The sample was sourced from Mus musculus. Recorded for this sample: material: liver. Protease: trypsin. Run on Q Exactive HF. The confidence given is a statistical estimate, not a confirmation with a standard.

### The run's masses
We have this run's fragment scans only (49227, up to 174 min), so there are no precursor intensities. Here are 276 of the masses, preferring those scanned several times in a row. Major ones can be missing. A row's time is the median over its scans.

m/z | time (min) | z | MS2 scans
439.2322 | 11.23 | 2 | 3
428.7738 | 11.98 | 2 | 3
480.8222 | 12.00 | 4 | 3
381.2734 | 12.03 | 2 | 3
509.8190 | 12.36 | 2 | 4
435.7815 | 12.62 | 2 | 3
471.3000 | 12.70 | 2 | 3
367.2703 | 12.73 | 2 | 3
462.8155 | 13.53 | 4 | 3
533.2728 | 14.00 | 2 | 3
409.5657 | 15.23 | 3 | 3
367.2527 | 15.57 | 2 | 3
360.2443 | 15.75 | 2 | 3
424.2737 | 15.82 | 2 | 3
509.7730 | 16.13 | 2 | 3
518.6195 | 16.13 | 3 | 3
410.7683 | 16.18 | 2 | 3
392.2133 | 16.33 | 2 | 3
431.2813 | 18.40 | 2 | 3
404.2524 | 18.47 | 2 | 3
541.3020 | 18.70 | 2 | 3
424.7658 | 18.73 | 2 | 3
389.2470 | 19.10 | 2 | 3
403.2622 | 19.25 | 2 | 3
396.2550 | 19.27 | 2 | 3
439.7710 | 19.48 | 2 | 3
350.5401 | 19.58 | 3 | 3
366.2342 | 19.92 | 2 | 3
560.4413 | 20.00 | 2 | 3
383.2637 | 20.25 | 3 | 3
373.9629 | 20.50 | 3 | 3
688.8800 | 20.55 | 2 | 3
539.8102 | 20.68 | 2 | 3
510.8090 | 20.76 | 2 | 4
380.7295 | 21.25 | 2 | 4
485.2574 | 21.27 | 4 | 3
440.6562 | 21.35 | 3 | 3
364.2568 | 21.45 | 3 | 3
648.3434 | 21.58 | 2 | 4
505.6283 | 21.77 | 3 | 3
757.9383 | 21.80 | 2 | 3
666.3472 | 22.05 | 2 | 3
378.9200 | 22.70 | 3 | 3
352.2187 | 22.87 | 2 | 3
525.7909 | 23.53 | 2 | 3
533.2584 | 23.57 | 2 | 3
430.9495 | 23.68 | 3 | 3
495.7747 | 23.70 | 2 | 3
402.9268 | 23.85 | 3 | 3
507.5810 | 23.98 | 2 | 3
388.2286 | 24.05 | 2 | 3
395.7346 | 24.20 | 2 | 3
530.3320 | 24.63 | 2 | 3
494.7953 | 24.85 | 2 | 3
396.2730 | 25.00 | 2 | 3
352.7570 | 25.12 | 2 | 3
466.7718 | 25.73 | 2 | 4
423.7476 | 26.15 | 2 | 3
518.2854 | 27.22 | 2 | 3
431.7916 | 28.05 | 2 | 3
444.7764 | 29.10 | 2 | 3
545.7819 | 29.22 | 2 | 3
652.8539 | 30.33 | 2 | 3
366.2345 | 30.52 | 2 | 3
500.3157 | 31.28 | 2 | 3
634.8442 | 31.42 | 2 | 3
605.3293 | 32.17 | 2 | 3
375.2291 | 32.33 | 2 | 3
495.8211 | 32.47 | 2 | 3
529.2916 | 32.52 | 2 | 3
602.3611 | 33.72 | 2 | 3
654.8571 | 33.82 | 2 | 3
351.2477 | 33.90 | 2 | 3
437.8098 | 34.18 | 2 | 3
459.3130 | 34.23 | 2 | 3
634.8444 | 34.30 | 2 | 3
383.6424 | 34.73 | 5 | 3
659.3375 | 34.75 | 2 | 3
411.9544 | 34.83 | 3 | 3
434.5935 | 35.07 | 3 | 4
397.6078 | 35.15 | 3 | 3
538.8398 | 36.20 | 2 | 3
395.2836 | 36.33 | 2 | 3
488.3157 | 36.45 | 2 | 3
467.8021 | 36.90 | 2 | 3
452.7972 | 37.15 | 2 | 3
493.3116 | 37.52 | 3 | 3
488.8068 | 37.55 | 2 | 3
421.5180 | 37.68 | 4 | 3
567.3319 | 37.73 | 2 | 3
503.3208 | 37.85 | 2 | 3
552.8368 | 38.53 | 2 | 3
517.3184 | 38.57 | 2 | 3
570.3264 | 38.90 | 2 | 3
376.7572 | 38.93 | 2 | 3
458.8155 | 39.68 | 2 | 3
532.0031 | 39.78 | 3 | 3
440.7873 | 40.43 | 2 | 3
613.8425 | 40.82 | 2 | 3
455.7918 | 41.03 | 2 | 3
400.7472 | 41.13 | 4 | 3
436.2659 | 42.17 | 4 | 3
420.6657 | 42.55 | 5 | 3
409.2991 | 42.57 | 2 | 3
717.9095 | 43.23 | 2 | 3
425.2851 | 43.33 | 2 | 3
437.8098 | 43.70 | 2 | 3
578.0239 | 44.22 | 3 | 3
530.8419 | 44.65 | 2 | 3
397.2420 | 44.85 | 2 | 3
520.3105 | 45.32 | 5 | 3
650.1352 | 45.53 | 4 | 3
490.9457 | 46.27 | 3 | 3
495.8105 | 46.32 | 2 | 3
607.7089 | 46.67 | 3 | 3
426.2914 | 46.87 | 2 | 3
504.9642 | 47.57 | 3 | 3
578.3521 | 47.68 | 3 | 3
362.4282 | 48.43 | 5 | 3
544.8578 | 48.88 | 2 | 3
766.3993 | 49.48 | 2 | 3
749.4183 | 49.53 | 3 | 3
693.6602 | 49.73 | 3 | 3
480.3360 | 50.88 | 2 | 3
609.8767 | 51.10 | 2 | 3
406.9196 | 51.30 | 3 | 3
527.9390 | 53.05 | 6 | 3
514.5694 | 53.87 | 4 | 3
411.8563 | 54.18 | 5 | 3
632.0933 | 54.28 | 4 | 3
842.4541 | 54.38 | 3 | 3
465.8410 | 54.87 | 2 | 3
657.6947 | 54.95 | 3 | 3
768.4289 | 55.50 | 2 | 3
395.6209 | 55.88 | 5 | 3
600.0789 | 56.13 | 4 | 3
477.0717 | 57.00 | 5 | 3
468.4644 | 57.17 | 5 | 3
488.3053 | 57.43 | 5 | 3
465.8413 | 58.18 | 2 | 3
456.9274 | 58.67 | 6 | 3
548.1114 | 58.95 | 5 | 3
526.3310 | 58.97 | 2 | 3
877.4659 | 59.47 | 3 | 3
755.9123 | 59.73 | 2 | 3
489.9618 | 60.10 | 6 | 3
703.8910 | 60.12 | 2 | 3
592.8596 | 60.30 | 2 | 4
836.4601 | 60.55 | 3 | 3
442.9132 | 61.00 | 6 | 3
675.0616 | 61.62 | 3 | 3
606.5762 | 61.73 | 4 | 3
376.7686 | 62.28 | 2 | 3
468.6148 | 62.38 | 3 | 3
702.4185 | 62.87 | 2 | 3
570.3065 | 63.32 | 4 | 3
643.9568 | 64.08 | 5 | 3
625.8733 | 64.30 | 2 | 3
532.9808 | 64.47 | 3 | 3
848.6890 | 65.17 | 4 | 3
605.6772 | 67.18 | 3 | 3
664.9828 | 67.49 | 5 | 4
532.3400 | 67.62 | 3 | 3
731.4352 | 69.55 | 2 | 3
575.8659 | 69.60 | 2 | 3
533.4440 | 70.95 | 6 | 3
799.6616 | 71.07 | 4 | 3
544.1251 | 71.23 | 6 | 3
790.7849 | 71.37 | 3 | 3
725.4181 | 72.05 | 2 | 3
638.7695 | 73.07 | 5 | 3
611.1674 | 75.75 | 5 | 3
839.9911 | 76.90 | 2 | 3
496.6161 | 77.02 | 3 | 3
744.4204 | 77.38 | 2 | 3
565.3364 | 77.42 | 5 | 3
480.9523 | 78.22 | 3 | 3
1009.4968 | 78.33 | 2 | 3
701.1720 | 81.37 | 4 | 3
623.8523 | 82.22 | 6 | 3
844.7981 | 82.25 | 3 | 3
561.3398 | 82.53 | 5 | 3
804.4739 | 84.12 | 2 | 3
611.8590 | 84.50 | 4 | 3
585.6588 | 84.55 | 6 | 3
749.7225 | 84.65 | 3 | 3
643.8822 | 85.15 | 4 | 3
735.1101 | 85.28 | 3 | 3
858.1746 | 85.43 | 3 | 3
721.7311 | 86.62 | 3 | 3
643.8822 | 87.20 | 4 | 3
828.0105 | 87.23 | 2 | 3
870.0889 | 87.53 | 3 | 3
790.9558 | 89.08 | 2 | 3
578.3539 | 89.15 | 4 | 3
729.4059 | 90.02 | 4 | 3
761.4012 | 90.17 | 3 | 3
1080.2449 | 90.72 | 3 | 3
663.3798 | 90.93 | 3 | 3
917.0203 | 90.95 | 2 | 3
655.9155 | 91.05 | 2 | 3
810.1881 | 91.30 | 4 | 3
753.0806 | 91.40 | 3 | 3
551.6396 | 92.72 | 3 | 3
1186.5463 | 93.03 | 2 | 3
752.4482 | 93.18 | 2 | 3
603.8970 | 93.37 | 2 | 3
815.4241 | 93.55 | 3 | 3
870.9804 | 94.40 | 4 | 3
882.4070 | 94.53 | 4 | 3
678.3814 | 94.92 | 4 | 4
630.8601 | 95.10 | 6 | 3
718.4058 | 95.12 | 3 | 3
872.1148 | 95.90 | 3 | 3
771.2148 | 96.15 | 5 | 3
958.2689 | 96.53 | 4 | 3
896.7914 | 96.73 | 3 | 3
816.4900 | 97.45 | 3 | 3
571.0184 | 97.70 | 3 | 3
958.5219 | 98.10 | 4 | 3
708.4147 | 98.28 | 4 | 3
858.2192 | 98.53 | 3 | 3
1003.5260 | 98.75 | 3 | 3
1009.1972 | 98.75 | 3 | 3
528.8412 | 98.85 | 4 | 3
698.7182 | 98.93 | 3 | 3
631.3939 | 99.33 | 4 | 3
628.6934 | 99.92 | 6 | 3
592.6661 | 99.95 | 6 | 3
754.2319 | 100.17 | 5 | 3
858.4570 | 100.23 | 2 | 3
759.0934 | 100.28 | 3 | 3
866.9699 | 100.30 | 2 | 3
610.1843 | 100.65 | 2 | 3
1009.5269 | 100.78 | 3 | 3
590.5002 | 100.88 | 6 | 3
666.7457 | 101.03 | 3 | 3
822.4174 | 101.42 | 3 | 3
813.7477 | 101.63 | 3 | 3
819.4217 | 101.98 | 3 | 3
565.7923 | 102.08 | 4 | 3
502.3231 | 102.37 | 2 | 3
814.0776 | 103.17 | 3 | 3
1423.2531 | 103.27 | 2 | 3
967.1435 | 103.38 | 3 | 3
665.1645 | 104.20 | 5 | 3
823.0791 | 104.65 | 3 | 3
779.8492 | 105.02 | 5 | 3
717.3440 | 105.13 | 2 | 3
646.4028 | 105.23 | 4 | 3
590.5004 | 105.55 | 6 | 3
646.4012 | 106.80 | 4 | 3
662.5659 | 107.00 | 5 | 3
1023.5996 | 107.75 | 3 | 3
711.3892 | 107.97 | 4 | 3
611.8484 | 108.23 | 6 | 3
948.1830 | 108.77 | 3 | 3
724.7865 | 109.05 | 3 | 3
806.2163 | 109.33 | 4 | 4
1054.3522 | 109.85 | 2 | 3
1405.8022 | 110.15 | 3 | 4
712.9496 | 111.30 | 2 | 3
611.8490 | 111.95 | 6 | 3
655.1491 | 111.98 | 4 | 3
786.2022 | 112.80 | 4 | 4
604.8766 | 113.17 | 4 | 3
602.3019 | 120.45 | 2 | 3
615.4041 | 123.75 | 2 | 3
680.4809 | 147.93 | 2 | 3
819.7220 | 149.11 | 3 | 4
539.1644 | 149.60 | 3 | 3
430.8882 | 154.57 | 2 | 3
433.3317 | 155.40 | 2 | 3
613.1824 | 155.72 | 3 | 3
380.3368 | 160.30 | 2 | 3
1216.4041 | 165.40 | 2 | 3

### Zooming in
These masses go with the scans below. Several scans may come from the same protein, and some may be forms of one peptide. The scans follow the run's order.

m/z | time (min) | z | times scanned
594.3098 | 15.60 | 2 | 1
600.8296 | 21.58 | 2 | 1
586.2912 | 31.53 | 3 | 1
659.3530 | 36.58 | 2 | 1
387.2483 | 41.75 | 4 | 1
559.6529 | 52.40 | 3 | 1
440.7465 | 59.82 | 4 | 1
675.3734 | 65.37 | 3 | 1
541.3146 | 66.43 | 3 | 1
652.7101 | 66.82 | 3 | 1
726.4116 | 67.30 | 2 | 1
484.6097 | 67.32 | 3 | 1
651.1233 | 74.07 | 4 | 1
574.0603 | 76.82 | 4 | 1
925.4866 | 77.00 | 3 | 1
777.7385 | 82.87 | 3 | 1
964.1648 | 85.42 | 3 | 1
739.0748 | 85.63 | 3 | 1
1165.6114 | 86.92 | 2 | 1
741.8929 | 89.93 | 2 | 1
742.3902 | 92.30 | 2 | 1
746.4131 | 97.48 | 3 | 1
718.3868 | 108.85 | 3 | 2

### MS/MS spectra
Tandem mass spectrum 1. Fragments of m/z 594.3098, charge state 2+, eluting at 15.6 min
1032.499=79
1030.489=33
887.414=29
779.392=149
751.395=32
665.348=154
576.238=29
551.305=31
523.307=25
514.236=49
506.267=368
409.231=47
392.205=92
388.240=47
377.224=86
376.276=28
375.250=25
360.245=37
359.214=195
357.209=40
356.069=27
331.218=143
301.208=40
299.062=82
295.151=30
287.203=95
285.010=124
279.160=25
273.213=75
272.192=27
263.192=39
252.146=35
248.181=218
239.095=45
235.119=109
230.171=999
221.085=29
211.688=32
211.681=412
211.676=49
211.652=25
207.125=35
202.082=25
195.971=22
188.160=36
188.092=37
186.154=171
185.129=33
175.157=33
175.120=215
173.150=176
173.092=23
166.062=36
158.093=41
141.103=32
First choice: (tmt)-ASYNNPHR
Confidence in the match: 98%
From: UV excision repair protein RAD23 homolog A (Rad23a, P54726)
Annotation: 158.093 [y_1-NH3], 175.120 [y_1], 230.171 [whole tag], 273.213 [a_1], 295.151 [y_2-NH3], 301.208 [b_1], 360.245 [a_2], 388.240 [b_2], 392.205 [y_3-NH3], 409.231 [y_3], 523.307 [a_3], 551.305 [b_3], 665.348 [b_4], 751.395 [a_5], 779.392 [b_5], 887.414 [y_7]

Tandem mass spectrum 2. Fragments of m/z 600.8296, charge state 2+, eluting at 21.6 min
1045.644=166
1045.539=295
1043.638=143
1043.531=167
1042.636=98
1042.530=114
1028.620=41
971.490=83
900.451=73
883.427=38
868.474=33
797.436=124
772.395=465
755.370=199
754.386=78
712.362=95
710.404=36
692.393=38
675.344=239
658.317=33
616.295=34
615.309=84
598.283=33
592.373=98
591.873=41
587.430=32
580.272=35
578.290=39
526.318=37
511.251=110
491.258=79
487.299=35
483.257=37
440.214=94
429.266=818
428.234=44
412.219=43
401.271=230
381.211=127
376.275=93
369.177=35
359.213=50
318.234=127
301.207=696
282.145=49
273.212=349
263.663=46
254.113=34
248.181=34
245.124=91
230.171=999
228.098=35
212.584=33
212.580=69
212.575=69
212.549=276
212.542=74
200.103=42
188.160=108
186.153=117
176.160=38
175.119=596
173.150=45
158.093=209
First choice: (tmt)-AQPPSSAASR
Confidence in the match: 99%
From: Eukaryotic translation initiation factor 4 gamma 1 (Eif4g1, Q6NZJ6)
Annotation: 158.093 [y_1-NH3], 175.119 [y_1], 230.171 [whole tag], 245.124 [y_2-NH3], 273.212 [a_1], 282.145 [internal PPS], 301.207 [b_1], 369.177 [internal PPSS], 401.271 [a_2], 429.266 [b_2], 440.214 [internal PPSSA], 491.258 [y_5], 511.251 [internal PPSSAA], 526.318 [b_3], 578.290 [y_6], 658.317 [y_7-NH3], 675.344 [y_7], 692.393 [b_5-H2O], 710.404 [b_5], 754.386 [y_8-H2O], 755.370 [y_8-NH3], 772.395 [y_8], 797.436 [b_6], 868.474 [b_7], 883.427 [y_9-NH3], 900.451 [y_9]

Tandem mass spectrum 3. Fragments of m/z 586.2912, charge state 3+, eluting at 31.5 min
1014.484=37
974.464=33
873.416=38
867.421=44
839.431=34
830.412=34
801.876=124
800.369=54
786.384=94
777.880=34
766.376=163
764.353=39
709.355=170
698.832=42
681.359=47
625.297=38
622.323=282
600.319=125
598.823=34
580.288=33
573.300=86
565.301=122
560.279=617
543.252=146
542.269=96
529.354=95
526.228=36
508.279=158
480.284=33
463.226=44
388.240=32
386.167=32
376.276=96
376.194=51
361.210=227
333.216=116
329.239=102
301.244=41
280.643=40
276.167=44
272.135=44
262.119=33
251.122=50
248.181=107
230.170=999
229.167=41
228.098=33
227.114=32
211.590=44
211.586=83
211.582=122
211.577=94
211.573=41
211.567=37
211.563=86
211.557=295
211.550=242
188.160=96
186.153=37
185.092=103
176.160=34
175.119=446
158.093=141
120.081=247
First choice: (tmt)-MFGGSGTSSRPSSNR
Confidence in the match: 99%
From: Vimentin (Vim, P20152)
Annotation: 120.081 [imm F], 158.093 [y_1-NH3], 175.119 [y_1], 185.092 [internal PS], 230.170 [whole tag], 262.119 [internal FGG], 272.135 [y_2-NH3], 280.643 [y_5++], 333.216 [a_1], 361.210 [b_1], 376.194 [y_3], 386.167 [internal PSSN], 463.226 [y_4], 480.284 [a_2], 508.279 [b_2], 542.269 [y_5-H2O], 543.252 [y_5-NH3], 560.279 [y_5], 565.301 [b_3], 580.288 [prec-H2O+++], 622.323 [b_4], 625.297 [y_13++], 681.359 [a_5], 698.832 [y_14++], 709.355 [b_5], 766.376 [b_6], 786.384 [y_7-NH3], 839.431 [a_7], 867.421 [b_7], 873.416 [y_8-NH3], 974.464 [y_9-NH3]

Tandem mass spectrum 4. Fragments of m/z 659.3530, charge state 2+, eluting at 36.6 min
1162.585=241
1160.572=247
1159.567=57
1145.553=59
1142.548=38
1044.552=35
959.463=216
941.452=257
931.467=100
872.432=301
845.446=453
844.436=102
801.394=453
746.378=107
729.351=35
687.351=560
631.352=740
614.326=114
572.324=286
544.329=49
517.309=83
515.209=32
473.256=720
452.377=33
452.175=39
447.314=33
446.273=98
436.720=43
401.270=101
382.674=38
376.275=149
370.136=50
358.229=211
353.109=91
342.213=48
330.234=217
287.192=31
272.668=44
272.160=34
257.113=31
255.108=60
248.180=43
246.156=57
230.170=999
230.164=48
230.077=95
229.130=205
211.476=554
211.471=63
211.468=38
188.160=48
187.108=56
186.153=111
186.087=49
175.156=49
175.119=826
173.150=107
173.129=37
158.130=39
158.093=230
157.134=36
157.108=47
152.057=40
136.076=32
First choice: (tmt)-QDVDNASLAR
Confidence in the match: 99%
From: Vimentin (Vim, P20152)
Annotation: 157.108 [y_1-H2O], 158.093 [y_1-NH3], 175.119 [y_1], 186.087 [internal NA], 229.130 [y_2-NH3], 230.077 [internal DN], 230.170 [whole tag], 246.156 [y_2], 272.160 [internal ASL], 330.234 [a_1], 342.213 [y_3-NH3], 358.229 [b_1], 446.273 [y_4], 473.256 [b_2], 517.309 [y_5], 544.329 [a_3], 572.324 [b_3], 614.326 [y_6-NH3], 631.352 [y_6], 687.351 [b_4], 729.351 [y_7-NH3], 746.378 [y_7], 801.394 [b_5], 844.436 [a_6], 845.446 [y_8], 872.432 [b_6], 931.467 [a_7], 941.452 [b_7-H2O], 959.463 [b_7]

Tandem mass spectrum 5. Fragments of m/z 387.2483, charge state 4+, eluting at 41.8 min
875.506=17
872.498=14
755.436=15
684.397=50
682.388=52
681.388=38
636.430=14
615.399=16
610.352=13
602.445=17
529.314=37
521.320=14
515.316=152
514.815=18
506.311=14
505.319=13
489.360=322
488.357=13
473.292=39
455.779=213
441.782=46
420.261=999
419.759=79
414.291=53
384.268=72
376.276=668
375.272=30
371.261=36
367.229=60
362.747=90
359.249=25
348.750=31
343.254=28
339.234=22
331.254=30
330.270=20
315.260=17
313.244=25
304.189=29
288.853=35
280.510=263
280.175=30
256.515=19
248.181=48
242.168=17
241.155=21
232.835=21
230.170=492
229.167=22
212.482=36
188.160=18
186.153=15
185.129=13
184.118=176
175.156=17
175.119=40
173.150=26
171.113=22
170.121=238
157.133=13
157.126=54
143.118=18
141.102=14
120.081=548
First choice: (tmt)-HK(tmt)DAFLK(tmt)
Confidence in the match: 99%
From: Dihydrolipoyllysine-residue succinyltransferase component of 2-oxoglutarate dehydrogenase complex, mitochondrial (Dlst, Q9D2G2)
Annotation: 120.081 [imm F], 184.118 [b_1++], 230.170 [whole tag], 242.168 [b_2+++], 280.510 [b_3+++], 304.189 [b_4+++], 339.234 [a_1], 359.249 [y_1-NH3], 362.747 [b_2++], 367.229 [b_1], 376.276 [y_1], 420.261 [b_3++], 455.779 [b_4++], 473.292 [internal K(tmt)D], 489.360 [y_2], 529.314 [b_5++], 636.430 [y_3]

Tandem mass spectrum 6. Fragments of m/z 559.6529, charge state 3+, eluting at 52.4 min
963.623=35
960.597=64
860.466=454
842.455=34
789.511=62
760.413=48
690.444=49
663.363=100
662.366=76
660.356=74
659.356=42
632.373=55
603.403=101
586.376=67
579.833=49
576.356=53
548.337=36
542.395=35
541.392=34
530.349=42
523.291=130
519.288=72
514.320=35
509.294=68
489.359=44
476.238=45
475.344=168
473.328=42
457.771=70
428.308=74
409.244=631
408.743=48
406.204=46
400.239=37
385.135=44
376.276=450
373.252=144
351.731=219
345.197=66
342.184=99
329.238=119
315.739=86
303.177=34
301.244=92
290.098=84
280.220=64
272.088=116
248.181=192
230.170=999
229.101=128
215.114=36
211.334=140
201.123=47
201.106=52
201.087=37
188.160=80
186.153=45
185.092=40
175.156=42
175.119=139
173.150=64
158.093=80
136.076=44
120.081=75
First choice: (tmt)-K(tmt)DDPMLLSSGR
Confidence in the match: 99%
From: Protein-L-isoaspartate(D-aspartate) O-methyltransferase (Pcmt1, P23506)
Annotation: 158.093 [y_1-NH3], 175.119 [y_1], 215.114 [y_2-NH3], 230.170 [whole tag], 342.184 [internal PML], 351.731 [b_2++], 400.239 [b_3-H2O++], 406.204 [y_4], 409.244 [b_3++], 457.771 [b_4++], 519.288 [y_5], 523.291 [b_5++], 579.833 [b_6++], 632.373 [y_6], 842.455 [y_8-H2O], 860.466 [y_8]

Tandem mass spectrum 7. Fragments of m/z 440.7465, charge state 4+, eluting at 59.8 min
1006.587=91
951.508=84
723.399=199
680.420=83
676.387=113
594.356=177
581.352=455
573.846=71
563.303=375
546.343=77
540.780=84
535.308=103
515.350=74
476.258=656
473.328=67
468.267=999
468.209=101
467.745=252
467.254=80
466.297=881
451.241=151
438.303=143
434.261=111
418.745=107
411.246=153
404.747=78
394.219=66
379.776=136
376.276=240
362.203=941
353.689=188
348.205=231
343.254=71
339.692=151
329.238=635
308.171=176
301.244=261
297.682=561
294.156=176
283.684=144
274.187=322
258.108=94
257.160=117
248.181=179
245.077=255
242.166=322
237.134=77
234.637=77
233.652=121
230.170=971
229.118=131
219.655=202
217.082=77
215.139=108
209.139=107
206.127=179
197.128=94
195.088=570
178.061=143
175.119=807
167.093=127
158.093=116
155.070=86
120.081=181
First choice: (tmt)-VHQEIDEVIGHVR
Confidence in the match: 99%
From: Cytochrome P450 2D26 (Cyp2d26, Q8CIM7)
Annotation: 158.093 [y_1-NH3], 167.093 [internal GH-CO], 175.119 [y_1], 195.088 [internal GH], 206.127 [y_3++], 209.139 [internal HV-CO], 217.082 [internal DE-CO], 229.118 [internal ID], 230.170 [whole tag], 233.652 [b_2++], 234.637 [y_4++], 237.134 [internal HV], 245.077 [internal DE], 257.160 [y_2-NH3], 258.108 [internal QE], 274.187 [y_2], 294.156 [internal GHV], 297.682 [b_3++], 301.244 [a_1], 308.171 [internal IGH], 329.238 [b_1], 353.689 [b_4-NH3++], 362.203 [b_4++], 394.219 [y_3-NH3], 411.246 [y_3], 418.745 [b_5++], 438.303 [a_2], 451.241 [y_4-NH3], 466.297 [b_2], 467.254 [b_6-H2O++], 467.745 [b_6-NH3++], 468.267 [y_4], 476.258 [b_6++], 540.780 [b_7++], 581.352 [y_5], 594.356 [b_3], 680.420 [y_6], 723.399 [b_4], 951.508 [b_6]

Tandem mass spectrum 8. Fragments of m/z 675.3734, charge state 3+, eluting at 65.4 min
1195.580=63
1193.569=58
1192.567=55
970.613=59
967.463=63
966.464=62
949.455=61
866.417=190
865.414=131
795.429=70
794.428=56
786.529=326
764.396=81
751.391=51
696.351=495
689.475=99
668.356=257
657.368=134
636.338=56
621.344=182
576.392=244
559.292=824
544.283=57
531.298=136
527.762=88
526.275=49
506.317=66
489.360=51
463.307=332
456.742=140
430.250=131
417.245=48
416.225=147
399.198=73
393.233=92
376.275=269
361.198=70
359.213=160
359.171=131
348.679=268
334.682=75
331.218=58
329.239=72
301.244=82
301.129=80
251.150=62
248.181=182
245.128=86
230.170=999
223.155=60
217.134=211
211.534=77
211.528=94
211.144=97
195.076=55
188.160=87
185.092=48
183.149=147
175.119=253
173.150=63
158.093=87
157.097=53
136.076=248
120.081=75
First choice: (tmt)-EAEHPFNPSPLLSK(tmt)
Confidence in the match: 90%
From: Cytochrome P450 2D26 (Cyp2d26, Q8CIM7)
Annotation: 120.081 [imm F], 223.155 [y_2-H2O++], 230.170 [whole tag], 331.218 [a_1], 348.679 [b_4++], 359.171 [internal PFN], 359.213 [b_1], 376.275 [y_1], 430.250 [b_2], 463.307 [y_2], 527.762 [b_7++], 531.298 [a_3], 559.292 [b_3], 576.392 [y_3], 668.356 [a_4], 689.475 [y_4], 696.351 [b_4], 786.529 [y_5], 970.613 [y_7]
Likely interfering peptide: (tmt)-YLDEDTVYHLQPSGR (3+), giving 175.119 [y_1], 416.225 [y_4], 506.317 [b_2], 544.283 [y_5], 621.344 [b_3], 657.368 [y_6], 794.428 [y_7], 865.414 [b_5], 966.464 [b_6]

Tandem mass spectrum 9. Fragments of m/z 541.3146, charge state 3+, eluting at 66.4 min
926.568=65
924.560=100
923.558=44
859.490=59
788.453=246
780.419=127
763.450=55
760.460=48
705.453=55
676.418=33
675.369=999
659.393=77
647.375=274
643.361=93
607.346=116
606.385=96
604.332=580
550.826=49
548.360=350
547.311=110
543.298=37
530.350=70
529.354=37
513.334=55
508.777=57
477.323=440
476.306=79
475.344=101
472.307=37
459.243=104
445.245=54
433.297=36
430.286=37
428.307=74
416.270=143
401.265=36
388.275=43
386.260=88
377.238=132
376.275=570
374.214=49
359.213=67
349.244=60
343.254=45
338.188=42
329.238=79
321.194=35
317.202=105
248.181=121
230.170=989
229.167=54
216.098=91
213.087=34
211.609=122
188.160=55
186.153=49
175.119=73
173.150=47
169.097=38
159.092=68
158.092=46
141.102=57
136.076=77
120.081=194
First choice: (tmt)-SVMGALASQATK(tmt)
Confidence in the match: 99%
From: 26S proteasome non-ATPase regulatory subunit 4 (Psmd4, O35226)
Annotation: 216.098 [internal SQ], 230.170 [whole tag], 317.202 [b_1], 359.213 [y_9+++], 376.275 [y_1], 388.275 [a_2], 416.270 [b_2], 477.323 [y_2], 530.350 [y_3-H2O], 547.311 [b_3], 548.360 [y_3], 604.332 [b_4], 647.375 [a_5], 659.393 [y_4-NH3], 675.369 [b_5], 676.418 [y_4], 760.460 [a_6], 763.450 [y_5], 788.453 [b_6], 859.490 [b_7]

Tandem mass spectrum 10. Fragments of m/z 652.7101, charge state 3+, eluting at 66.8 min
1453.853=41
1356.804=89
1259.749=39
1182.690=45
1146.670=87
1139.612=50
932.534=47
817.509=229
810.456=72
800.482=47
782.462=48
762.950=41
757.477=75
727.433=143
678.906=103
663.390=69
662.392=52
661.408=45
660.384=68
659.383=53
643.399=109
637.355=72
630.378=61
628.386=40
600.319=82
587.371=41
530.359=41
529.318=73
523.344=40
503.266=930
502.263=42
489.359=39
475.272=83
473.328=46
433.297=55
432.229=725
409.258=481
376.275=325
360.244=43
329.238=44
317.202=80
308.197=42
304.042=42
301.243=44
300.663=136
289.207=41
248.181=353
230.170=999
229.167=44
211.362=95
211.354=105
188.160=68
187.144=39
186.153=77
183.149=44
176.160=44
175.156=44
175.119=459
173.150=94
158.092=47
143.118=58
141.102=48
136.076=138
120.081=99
First choice: (tmt)-SDAPPLTLDGIK(tmt)DR
Confidence in the match: 99%
From: Acyl carrier protein, mitochondrial (Ndufab1, Q9CR21)
Annotation: 158.092 [y_1-NH3], 175.119 [y_1], 230.170 [whole tag], 289.207 [a_1], 308.197 [internal PPL], 317.202 [b_1], 409.258 [y_5++], 432.229 [b_2], 475.272 [a_3], 503.266 [b_3], 600.319 [b_4], 630.378 [y_9++], 637.355 [internal PPLTLD], 643.399 [internal DGIK(tmt)], 678.906 [y_10++], 727.433 [y_11++], 762.950 [y_12++], 782.462 [a_6], 800.482 [y_5-NH3], 810.456 [b_6], 817.509 [y_5], 932.534 [y_6], 1139.612 [b_9], 1146.670 [y_8], 1259.749 [y_9], 1356.804 [y_10], 1453.853 [y_11]

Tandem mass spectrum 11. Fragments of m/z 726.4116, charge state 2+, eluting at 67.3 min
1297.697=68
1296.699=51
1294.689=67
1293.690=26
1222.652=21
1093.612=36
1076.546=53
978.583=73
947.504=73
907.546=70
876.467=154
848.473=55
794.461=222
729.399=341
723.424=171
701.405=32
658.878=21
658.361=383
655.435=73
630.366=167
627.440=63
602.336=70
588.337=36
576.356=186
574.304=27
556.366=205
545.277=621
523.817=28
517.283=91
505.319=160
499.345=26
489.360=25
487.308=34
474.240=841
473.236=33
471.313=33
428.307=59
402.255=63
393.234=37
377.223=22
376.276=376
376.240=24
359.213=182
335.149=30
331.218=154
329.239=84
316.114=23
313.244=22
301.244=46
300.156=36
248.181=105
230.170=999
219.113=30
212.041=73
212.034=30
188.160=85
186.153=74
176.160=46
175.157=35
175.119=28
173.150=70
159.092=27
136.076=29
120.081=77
First choice: (tmt)-EDAIAFAEK(tmt)
Confidence in the match: 99%
From: NADH dehydrogenase [ubiquinone] iron-sulfur protein 4, mitochondrial (Ndufs4, Q9CXZ1)
Annotation: 120.081 [imm F], 219.113 [internal AF], 230.170 [whole tag], 300.156 [internal DAI], 331.218 [a_1], 359.213 [b_1], 376.276 [y_1], 474.240 [b_2], 487.308 [y_2-H2O], 505.319 [y_2], 517.283 [a_3], 545.277 [b_3], 576.356 [y_3], 630.366 [a_4], 658.361 [b_4], 701.405 [a_5], 723.424 [y_4], 729.399 [b_5], 794.461 [y_5], 848.473 [a_6], 876.467 [b_6], 907.546 [y_6], 947.504 [b_7], 978.583 [y_7], 1076.546 [b_8], 1093.612 [y_8]

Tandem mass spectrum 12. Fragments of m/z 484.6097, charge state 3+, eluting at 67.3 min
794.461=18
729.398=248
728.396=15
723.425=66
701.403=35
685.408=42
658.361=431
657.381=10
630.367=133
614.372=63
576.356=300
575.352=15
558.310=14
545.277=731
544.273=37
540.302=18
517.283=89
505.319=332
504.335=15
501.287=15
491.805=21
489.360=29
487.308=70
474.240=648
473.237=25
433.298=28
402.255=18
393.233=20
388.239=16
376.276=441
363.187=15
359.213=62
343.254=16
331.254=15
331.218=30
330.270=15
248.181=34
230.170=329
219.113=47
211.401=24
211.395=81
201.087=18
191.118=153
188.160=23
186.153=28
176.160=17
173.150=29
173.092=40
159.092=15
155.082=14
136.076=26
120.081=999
Same neutral mass as scan 11, at another charge and at about the same time. Recurring here: scan 11's b_3, b_4, b_5, y_1, y_2, y_3, y_4 and y_5.
First choice: (tmt)-EDAIAFAEK(tmt)
Confidence in the match: 99%
From: NADH dehydrogenase [ubiquinone] iron-sulfur protein 4, mitochondrial (Ndufs4, Q9CXZ1)
Annotation: 120.081 [imm F], 173.092 [internal AE-CO], 191.118 [internal AF-CO], 201.087 [internal AE], 219.113 [internal AF], 230.170 [whole tag], 331.218 [a_1], 359.213 [b_1], 376.276 [y_1], 474.240 [b_2], 487.308 [y_2-H2O], 505.319 [y_2], 517.283 [a_3], 545.277 [b_3], 576.356 [y_3], 630.367 [a_4], 658.361 [b_4], 701.403 [a_5], 723.425 [y_4], 729.398 [b_5], 794.461 [y_5]

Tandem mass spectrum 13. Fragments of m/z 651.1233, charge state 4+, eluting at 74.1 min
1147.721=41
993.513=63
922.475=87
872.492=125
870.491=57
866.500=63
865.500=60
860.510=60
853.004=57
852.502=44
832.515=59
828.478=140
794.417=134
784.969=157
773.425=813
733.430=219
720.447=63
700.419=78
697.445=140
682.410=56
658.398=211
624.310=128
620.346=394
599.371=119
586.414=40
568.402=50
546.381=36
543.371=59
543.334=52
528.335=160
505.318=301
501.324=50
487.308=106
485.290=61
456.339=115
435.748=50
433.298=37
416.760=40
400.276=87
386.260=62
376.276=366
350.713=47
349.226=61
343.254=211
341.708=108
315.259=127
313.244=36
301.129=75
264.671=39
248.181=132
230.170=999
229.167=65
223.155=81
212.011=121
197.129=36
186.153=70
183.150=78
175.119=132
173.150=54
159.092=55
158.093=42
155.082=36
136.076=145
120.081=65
First choice: (tmt)-ILSDDVPIK(tmt)EYHIDEK(tmt)
Confidence in the match: 99%
From: UV excision repair protein RAD23 homolog A (Rad23a, P54726)
Annotation: 136.076 [imm Y], 197.129 [internal VP], 230.170 [whole tag], 301.129 [internal YH], 315.259 [a_1], 343.254 [b_1], 376.276 [y_1], 435.748 [y_5++], 456.339 [b_2], 487.308 [y_2-H2O], 505.318 [y_2], 543.371 [b_3], 568.402 [internal PIK(tmt)], 620.346 [y_3], 658.398 [b_4], 697.445 [internal PIK(tmt)E], 720.447 [b_9++], 733.430 [y_4], 773.425 [b_5], 784.969 [b_10++], 860.510 [internal PIK(tmt)EY], 865.500 [y_10++], 866.500 [b_11++], 870.491 [y_5], 872.492 [b_6]

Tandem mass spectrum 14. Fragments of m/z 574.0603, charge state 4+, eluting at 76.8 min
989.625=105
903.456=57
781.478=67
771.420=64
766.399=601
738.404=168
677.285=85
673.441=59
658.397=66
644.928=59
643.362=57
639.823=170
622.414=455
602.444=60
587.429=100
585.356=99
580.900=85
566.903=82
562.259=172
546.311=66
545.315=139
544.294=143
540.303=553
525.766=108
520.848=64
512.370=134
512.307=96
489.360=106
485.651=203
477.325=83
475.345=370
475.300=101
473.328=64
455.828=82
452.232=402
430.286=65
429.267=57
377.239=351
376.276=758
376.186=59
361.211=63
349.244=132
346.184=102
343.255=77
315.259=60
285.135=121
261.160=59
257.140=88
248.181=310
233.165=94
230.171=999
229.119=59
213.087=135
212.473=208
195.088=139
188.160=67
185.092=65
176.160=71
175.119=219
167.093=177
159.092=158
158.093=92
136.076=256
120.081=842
First choice: (tmt)-FYPEHFLDAQGHFVK(tmt)
Confidence in the match: 99%
From: Cytochrome P450 2D26 (Cyp2d26, Q8CIM7)
Annotation: 120.081 [imm F], 136.076 [imm Y], 167.093 [internal GH-CO], 195.088 [internal GH], 229.119 [internal LD], 230.171 [whole tag], 233.165 [internal FL-CO], 257.140 [internal HF-CO], 261.160 [internal FL], 285.135 [internal HF], 349.244 [a_1], 376.186 [internal FLD], 376.276 [y_1], 377.239 [b_1], 452.232 [b_5++], 475.345 [y_2], 512.307 [a_2], 525.766 [b_6++], 540.303 [b_2], 622.414 [y_3], 639.823 [b_8++], 738.404 [a_4], 766.399 [b_4], 903.456 [b_5]

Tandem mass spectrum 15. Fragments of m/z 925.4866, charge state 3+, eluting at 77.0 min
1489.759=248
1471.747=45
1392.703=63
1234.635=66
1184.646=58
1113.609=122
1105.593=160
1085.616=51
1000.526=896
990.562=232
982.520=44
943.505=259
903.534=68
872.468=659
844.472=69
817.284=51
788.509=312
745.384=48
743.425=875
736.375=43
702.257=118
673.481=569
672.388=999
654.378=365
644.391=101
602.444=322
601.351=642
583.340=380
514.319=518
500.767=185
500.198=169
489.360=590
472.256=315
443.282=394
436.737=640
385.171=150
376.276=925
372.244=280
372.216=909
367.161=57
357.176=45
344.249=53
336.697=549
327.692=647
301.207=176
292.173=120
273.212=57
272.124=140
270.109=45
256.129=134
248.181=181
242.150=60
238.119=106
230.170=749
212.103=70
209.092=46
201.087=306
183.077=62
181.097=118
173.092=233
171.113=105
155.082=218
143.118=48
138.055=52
First choice: (tmt)-AAAASAAEAGIATPGTEDSDDALLK(tmt)
Confidence in the match: 99%
From: 26S proteasome non-ATPase regulatory subunit 4 (Psmd4, O35226)
Annotation: 143.118 [internal GI-CO], 155.082 [internal PG], 171.113 [internal GI], 173.092 [internal AT], 183.077 [internal AE-H2O], 201.087 [internal AE], 230.170 [whole tag], 238.119 [internal TPG-H2O], 242.150 [internal AGI], 256.129 [internal TPG], 272.124 [internal AAE], 273.212 [a_1], 301.207 [b_1], 344.249 [a_2], 357.176 [internal TPGT], 372.244 [b_2], 376.276 [y_1], 385.171 [internal PGTE], 443.282 [b_3], 489.360 [y_2], 500.198 [internal PGTED], 514.319 [b_4], 583.340 [b_5-H2O], 601.351 [b_5], 602.444 [y_3], 644.391 [a_6], 654.378 [b_6-H2O], 672.388 [b_6], 673.481 [y_4], 736.375 [y_12-H2O++], 743.425 [b_7], 745.384 [y_12++], 788.509 [y_5], 844.472 [a_8], 872.468 [b_8], 903.534 [y_6], 943.505 [b_9], 982.520 [b_10-H2O], 990.562 [y_7], 1000.526 [b_10], 1085.616 [a_11], 1105.593 [y_8], 1113.609 [b_11], 1184.646 [b_12], 1234.635 [y_9], 1392.703 [y_11], 1471.747 [y_12-H2O], 1489.759 [y_12]

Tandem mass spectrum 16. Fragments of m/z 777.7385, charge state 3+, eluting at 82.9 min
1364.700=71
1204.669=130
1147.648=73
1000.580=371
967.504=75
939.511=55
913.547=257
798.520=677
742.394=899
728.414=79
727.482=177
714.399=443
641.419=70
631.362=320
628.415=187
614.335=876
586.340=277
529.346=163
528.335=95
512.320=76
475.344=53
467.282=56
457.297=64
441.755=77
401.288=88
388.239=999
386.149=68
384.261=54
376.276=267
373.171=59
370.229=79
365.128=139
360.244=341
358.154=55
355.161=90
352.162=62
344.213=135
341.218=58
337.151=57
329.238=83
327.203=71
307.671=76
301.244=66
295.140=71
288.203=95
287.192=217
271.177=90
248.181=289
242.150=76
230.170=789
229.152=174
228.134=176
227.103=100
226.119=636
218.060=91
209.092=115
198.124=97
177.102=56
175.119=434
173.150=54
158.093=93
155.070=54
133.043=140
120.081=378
First choice: (tmt)-GTPEQPQC(cam)GFSN(deam)AVVQILR
Confidence in the match: 99%
From: Glutaredoxin-related protein 5, mitochondrial (Glrx5, Q80Y14)
Annotation: 120.081 [imm F], 133.043 [imm C(cam)], 158.093 [y_1-NH3], 175.119 [y_1], 198.124 [internal QP-CO], 209.092 [internal PE-H2O], 218.060 [internal C(cam)G], 226.119 [internal QP], 227.103 [internal PE], 228.134 [internal VQ], 230.170 [whole tag], 242.150 [internal QI], 271.177 [y_2-NH3], 287.192 [b_1], 288.203 [y_2], 327.203 [internal VVQ], 337.151 [internal PEQ-H2O], 341.218 [internal VQI], 355.161 [internal PEQ], 360.244 [a_2], 365.128 [internal C(cam)GF], 370.229 [b_2-H2O], 373.171 [internal SN(deam)AV], 384.261 [y_3-NH3], 386.149 [internal PQC(cam)], 388.239 [b_2], 401.288 [y_3], 457.297 [a_3], 467.282 [b_3-H2O], 512.320 [y_4-NH3], 529.346 [y_4], 586.340 [a_4], 614.335 [b_4], 628.415 [y_5], 714.399 [a_5], 727.482 [y_6], 742.394 [b_5], 798.520 [y_7], 913.547 [y_8], 939.511 [a_7], 967.504 [b_7], 1000.580 [y_9], 1147.648 [y_10], 1204.669 [y_11], 1364.700 [y_12]

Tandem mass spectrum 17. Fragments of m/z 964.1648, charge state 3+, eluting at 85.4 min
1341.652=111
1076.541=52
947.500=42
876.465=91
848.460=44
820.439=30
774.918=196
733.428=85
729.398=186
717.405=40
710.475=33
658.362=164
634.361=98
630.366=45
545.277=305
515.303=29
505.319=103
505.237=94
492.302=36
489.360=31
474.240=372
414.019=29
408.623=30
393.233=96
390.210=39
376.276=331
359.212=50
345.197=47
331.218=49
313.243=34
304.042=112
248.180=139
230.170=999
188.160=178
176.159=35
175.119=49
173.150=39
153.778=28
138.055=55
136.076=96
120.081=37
First choice: (tmt)-EDAIAFAEK(tmt)N(deam)GWSYDVEEK(tmt) as its M+1 isotope
Confidence in the match: 90%
From: NADH dehydrogenase [ubiquinone] iron-sulfur protein 4, mitochondrial (Ndufs4, Q9CXZ1)
Annotation: 120.081 [imm F], 136.076 [imm Y], 230.170 [whole tag], 331.218 [a_1], 359.212 [b_1], 376.276 [y_1], 474.240 [b_2], 505.319 [y_2], 545.277 [b_3], 630.366 [a_4], 634.361 [y_3], 658.362 [b_4], 717.405 [b_9++], 729.398 [b_5], 733.428 [y_4], 774.918 [b_10++], 848.460 [y_5], 876.465 [b_6], 947.500 [b_7], 1076.541 [b_8], 1341.652 [y_9]

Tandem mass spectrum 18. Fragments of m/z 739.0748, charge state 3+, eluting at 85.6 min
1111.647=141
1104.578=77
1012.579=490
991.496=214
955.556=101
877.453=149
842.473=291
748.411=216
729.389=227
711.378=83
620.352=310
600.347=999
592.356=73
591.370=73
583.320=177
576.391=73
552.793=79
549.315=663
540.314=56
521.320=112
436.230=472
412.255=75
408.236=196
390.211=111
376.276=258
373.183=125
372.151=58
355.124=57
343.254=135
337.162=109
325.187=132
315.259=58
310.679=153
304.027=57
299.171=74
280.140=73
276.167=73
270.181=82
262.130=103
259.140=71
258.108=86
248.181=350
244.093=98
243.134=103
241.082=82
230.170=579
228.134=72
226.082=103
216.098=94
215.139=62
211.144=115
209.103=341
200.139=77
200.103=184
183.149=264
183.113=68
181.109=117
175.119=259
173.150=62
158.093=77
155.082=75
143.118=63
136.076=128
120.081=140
First choice: HAAGVLAQENLVGLLEPINTR
Confidence in the match: 99%
From: Putative hydroxypyruvate isomerase (Hyi, Q8R1F5)
Annotation: 158.093 [y_1-NH3], 175.119 [y_1], 181.109 [a_2], 183.149 [internal PI-CO], 200.103 [internal AQ], 200.139 [internal NL-CO], 209.103 [b_2], 211.144 [internal PI], 215.139 [internal LE-CO], 216.098 [internal NT], 226.082 [internal EN-H2O], 228.134 [internal NL], 243.134 [internal LE], 244.093 [internal EN], 258.108 [internal QE], 259.140 [y_2-NH3], 262.130 [b_3-H2O], 270.181 [internal GVL], 276.167 [y_2], 280.140 [b_3], 299.171 [internal AAGV], 310.679 [b_7++], 325.187 [internal PIN], 337.162 [b_4], 372.151 [internal QEN], 373.183 [y_3-NH3], 390.211 [y_3], 408.236 [a_5], 412.255 [internal VLAQ], 436.230 [b_5], 521.320 [a_6], 549.315 [b_6], 552.793 [b_11++], 583.320 [y_5-NH3], 592.356 [a_7], 600.347 [y_5], 620.352 [b_7], 711.378 [y_6-H2O], 729.389 [y_6], 748.411 [b_8], 842.473 [y_7], 877.453 [b_9], 955.556 [y_8], 991.496 [b_10], 1012.579 [y_9], 1104.578 [b_11], 1111.647 [y_10]

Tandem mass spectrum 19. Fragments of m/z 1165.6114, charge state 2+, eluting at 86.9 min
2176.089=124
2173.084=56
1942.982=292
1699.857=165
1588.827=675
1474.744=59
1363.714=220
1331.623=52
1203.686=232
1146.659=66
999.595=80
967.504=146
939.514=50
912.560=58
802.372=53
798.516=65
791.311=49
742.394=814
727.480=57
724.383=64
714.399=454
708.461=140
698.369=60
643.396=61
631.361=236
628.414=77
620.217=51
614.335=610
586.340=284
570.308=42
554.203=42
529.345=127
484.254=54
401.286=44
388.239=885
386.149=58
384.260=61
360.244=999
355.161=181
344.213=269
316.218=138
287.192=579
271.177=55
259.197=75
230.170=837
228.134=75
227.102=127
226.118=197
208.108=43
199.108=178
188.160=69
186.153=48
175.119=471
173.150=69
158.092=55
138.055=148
Against scan 16, this peptide measures about 0.99 Da lighter. The peaks in common include scan 16's b_5, b_7, y_1, y_3, y_4, y_5, y_6 and y_7. Shifted by that mass: scan 16's y_8 to 912.560, y_9 to 999.595, y_10 to 1146.659, y_11 to 1203.686, y_12 to 1363.714.
First choice: (tmt)-GTPEQPQC(cam)GFSNAVVQILR
Confidence in the match: 99%
From: Glutaredoxin-related protein 5, mitochondrial (Glrx5, Q80Y14)
Annotation: 158.092 [y_1-NH3], 175.119 [y_1], 199.108 [internal TP], 226.118 [internal QP], 227.102 [internal PE], 228.134 [internal VQ], 230.170 [whole tag], 259.197 [a_1], 271.177 [y_2-NH3], 287.192 [b_1], 355.161 [internal PEQ], 360.244 [a_2], 384.260 [y_3-NH3], 386.149 [internal PQC(cam)], 388.239 [b_2], 401.286 [y_3], 529.345 [y_4], 586.340 [a_4], 614.335 [b_4], 628.414 [y_5], 714.399 [a_5], 724.383 [b_5-H2O], 727.480 [y_6], 742.394 [b_5], 798.516 [y_7], 912.560 [y_8], 939.514 [a_7], 967.504 [b_7], 999.595 [y_9], 1146.659 [y_10], 1203.686 [y_11], 1331.623 [b_10], 1363.714 [y_12], 1474.744 [y_13-NH3], 1588.827 [y_14], 1699.857 [y_15-NH3], 1942.982 [y_17]

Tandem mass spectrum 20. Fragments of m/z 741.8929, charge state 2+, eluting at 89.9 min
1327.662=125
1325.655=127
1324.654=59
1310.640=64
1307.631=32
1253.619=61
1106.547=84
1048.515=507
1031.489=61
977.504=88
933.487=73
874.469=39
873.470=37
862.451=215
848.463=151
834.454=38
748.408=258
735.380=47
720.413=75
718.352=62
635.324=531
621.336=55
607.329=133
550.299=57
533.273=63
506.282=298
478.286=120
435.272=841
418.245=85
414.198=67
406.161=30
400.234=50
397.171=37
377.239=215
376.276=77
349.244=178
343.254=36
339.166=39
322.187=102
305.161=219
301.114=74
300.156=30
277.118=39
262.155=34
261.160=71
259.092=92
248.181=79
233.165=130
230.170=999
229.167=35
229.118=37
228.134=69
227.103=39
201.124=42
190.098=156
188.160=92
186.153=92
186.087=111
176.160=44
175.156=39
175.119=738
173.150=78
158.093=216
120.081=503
First choice: (tmt)-FEELNADLFR
Confidence in the match: 99%
From: Heat shock cognate 71 kDa protein (Hspa8, P63017) (or a close relative)
Annotation: 120.081 [imm F], 158.093 [y_1-NH3], 175.119 [y_1], 186.087 [internal NA], 201.124 [internal DL-CO], 228.134 [internal LN], 229.118 [internal DL], 230.170 [whole tag], 233.165 [internal LF-CO], 259.092 [internal EE], 261.160 [internal LF], 300.156 [internal ADL], 301.114 [internal NAD], 305.161 [y_2-NH3], 322.187 [y_2], 349.244 [a_1], 377.239 [b_1], 414.198 [internal LNAD], 418.245 [y_3-NH3], 435.272 [y_3], 478.286 [a_2], 506.282 [b_2], 533.273 [y_4-NH3], 550.299 [y_4], 607.329 [a_3], 621.336 [y_5], 635.324 [b_3], 718.352 [y_6-NH3], 720.413 [a_4], 735.380 [y_6], 748.408 [b_4], 834.454 [a_5], 848.463 [y_7], 862.451 [b_5], 933.487 [b_6], 977.504 [y_8], 1031.489 [b_7-NH3], 1048.515 [b_7], 1106.547 [y_9]

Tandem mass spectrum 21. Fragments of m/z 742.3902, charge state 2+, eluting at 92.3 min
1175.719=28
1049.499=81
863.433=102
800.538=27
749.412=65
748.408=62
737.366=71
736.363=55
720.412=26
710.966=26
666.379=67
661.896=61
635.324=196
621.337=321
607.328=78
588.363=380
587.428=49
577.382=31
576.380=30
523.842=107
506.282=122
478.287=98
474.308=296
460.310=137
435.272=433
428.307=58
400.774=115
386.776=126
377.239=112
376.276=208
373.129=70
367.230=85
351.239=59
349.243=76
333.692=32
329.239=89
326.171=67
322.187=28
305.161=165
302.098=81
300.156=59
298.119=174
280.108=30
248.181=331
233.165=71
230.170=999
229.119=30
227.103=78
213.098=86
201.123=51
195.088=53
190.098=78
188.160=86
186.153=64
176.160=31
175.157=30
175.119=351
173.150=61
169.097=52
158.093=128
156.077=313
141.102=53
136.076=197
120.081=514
Relative to scan 20, this peptide measures about 0.99 Da heavier. Shared peaks include that scan's b_1, b_2, b_3, b_4, y_1, y_2, y_3 and y_5. Shifted by that mass: that scan's b_5 to 863.433, b_7 to 1049.499, y_6 to 736.363.
First choice: (tmt)-FEELN(deam)ADLFR
Confidence in the match: 90%
From: Heat shock cognate 71 kDa protein (Hspa8, P63017) (or a close relative)
Annotation: 120.081 [imm F], 158.093 [y_1-NH3], 175.119 [y_1], 230.170 [whole tag], 300.156 [internal LN(deam)A], 302.098 [internal N(deam)AD], 305.161 [y_2-NH3], 322.187 [y_2], 349.243 [a_1], 377.239 [b_1], 435.272 [y_3], 478.287 [a_2], 506.282 [b_2], 607.328 [a_3], 621.337 [y_5], 635.324 [b_3], 720.412 [a_4], 736.363 [y_6], 748.408 [b_4], 863.433 [b_5], 1049.499 [b_7]

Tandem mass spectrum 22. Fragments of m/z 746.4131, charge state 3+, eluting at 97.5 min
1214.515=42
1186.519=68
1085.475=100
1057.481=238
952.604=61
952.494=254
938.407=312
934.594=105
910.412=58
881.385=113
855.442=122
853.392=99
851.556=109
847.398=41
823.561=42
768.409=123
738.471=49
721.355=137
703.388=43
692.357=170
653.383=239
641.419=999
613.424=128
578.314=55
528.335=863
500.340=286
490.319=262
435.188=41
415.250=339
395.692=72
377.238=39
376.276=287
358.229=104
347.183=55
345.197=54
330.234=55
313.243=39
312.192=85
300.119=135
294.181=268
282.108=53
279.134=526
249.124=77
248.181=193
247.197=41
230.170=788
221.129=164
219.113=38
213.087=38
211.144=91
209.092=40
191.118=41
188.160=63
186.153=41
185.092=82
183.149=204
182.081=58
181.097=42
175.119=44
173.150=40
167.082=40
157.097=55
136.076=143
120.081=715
First choice: (tmt)-QGLLPLTFADPSDYNK(tmt)
Confidence in the match: 99%
From: Aconitate hydratase, mitochondrial (Aco2, Q99KI0)
Annotation: 120.081 [imm F], 136.076 [imm Y], 157.097 [internal PS-CO], 167.082 [internal PS-H2O], 183.149 [internal LP-CO], 185.092 [internal PS], 191.118 [internal FA-CO], 211.144 [internal LP], 213.087 [internal DP], 219.113 [internal FA], 221.129 [internal TF-CO], 230.170 [whole tag], 249.124 [internal TF], 282.108 [internal DPS-H2O], 294.181 [internal PLT-H2O], 300.119 [internal DPS], 312.192 [internal PLT], 330.234 [a_1], 358.229 [b_1], 376.276 [y_1], 415.250 [b_2], 435.188 [internal TFAD], 490.319 [y_2], 500.340 [a_3], 528.335 [b_3], 613.424 [a_4], 641.419 [b_4], 653.383 [y_3], 738.471 [b_5], 768.409 [y_4], 823.561 [a_6], 851.556 [b_6], 855.442 [y_5], 934.594 [b_7-H2O], 952.494 [y_6], 952.604 [b_7]

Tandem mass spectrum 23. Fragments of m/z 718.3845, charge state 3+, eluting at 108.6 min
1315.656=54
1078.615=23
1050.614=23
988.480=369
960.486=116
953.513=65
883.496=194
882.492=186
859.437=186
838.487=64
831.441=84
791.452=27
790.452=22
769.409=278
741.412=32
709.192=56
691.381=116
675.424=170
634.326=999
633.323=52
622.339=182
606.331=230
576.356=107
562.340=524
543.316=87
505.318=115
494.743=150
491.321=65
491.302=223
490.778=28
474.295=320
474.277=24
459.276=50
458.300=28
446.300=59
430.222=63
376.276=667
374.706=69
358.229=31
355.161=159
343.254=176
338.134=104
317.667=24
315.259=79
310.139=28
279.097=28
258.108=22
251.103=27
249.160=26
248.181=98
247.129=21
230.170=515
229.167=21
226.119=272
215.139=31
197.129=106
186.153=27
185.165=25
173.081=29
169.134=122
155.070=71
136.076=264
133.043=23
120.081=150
First choice: (tmt)-LMC(cam)PQEIVDYIADK(tmt)
Confidence in the match: 99%
From: Acyl carrier protein, mitochondrial (Ndufab1, Q9CR21)
Annotation: 133.043 [imm C(cam)], 136.076 [imm Y], 226.119 [internal PQ], 230.170 [whole tag], 251.103 [internal DY-CO], 258.108 [internal QE], 279.097 [internal DY], 315.259 [a_1], 343.254 [b_1], 355.161 [internal PQE], 376.276 [y_1], 446.300 [a_2], 474.277 [y_2-NH3], 474.295 [b_2], 491.302 [y_2], 562.340 [y_3], 606.331 [a_3], 634.326 [b_3], 675.424 [y_4], 831.441 [a_5], 838.487 [y_5], 859.437 [b_5], 953.513 [y_6], 960.486 [a_6], 988.480 [b_6], 1315.656 [b_9]

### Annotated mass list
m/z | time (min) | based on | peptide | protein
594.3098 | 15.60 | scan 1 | (tmt)-ASYNNPHR | Rad23a
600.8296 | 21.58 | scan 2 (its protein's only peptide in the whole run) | (tmt)-AQPPSSAASR | Eif4g1 (rests on one peptide)
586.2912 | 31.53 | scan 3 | (tmt)-MFGGSGTSSRPSSNR | Vim
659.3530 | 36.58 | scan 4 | (tmt)-QDVDNASLAR | Vim
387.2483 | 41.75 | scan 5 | (tmt)-HK(tmt)DAFLK(tmt) | Dlst
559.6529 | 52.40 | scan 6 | (tmt)-K(tmt)DDPMLLSSGR | Pcmt1
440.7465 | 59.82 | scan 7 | (tmt)-VHQEIDEVIGHVR | Cyp2d26
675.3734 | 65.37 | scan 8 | (tmt)-EAEHPFNPSPLLSK(tmt) | Cyp2d26
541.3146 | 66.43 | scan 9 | (tmt)-SVMGALASQATK(tmt) | Psmd4
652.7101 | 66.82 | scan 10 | (tmt)-SDAPPLTLDGIK(tmt)DR | Ndufab1
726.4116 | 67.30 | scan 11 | (tmt)-EDAIAFAEK(tmt) | Ndufs4
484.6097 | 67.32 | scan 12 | (tmt)-EDAIAFAEK(tmt) | Ndufs4
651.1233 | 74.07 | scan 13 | (tmt)-ILSDDVPIK(tmt)EYHIDEK(tmt) | Rad23a
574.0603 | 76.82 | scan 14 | (tmt)-FYPEHFLDAQGHFVK(tmt) | Cyp2d26
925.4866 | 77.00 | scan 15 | (tmt)-AAAASAAEAGIATPGTEDSDDALLK(tmt) | Psmd4
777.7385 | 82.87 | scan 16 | (tmt)-GTPEQPQC(cam)GFSN(deam)AVVQILR | Glrx5
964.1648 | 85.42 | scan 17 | (tmt)-EDAIAFAEK(tmt)N(deam)GWSYDVEEK(tmt) as its M+1 isotope | Ndufs4
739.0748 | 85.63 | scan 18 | HAAGVLAQENLVGLLEPINTR | Hyi
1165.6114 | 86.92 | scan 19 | (tmt)-GTPEQPQC(cam)GFSNAVVQILR | Glrx5
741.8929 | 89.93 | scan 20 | (tmt)-FEELNADLFR | Hspa8 (or a close relative)
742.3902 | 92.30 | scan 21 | (tmt)-FEELN(deam)ADLFR | Hspa8 (or a close relative)
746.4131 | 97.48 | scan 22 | (tmt)-QGLLPLTFADPSDYNK(tmt) | Aco2
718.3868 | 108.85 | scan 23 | (tmt)-LMC(cam)PQEIVDYIADK(tmt) | Ndufab1

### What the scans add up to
- Scans 1 and 13: 2 peptides of UV excision repair protein RAD23 homolog A (Rad23a, P54726). These scans cover residues 54-69 and 186-193 of its 363 residues.
- Scans 3 and 4: 2 peptides of Vimentin (Vim, P20152). These scans cover residues 14-28 and 208-217 of its 466 residues.
- Scans 7, 8 and 14: 3 peptides of Cytochrome P450 2D26 (Cyp2d26, Q8CIM7). These scans cover residues 170-183, 334-346 and 418-432 of its 500 residues.
- Scans 9 and 15: 2 peptides of 26S proteasome non-ATPase regulatory subunit 4 (Psmd4, O35226). These scans cover residues 238-262 and 353-364 of its 376 residues.
- Scans 10 and 23: 2 peptides of Acyl carrier protein, mitochondrial (Ndufab1, Q9CR21). These scans cover residues 69-82 and 138-151 of its 156 residues.
- Scans 11, 12 and 17: 2 peptides of NADH dehydrogenase [ubiquinone] iron-sulfur protein 4, mitochondrial (Ndufs4, Q9CXZ1). These scans cover residues 132-150 of its 175 residues.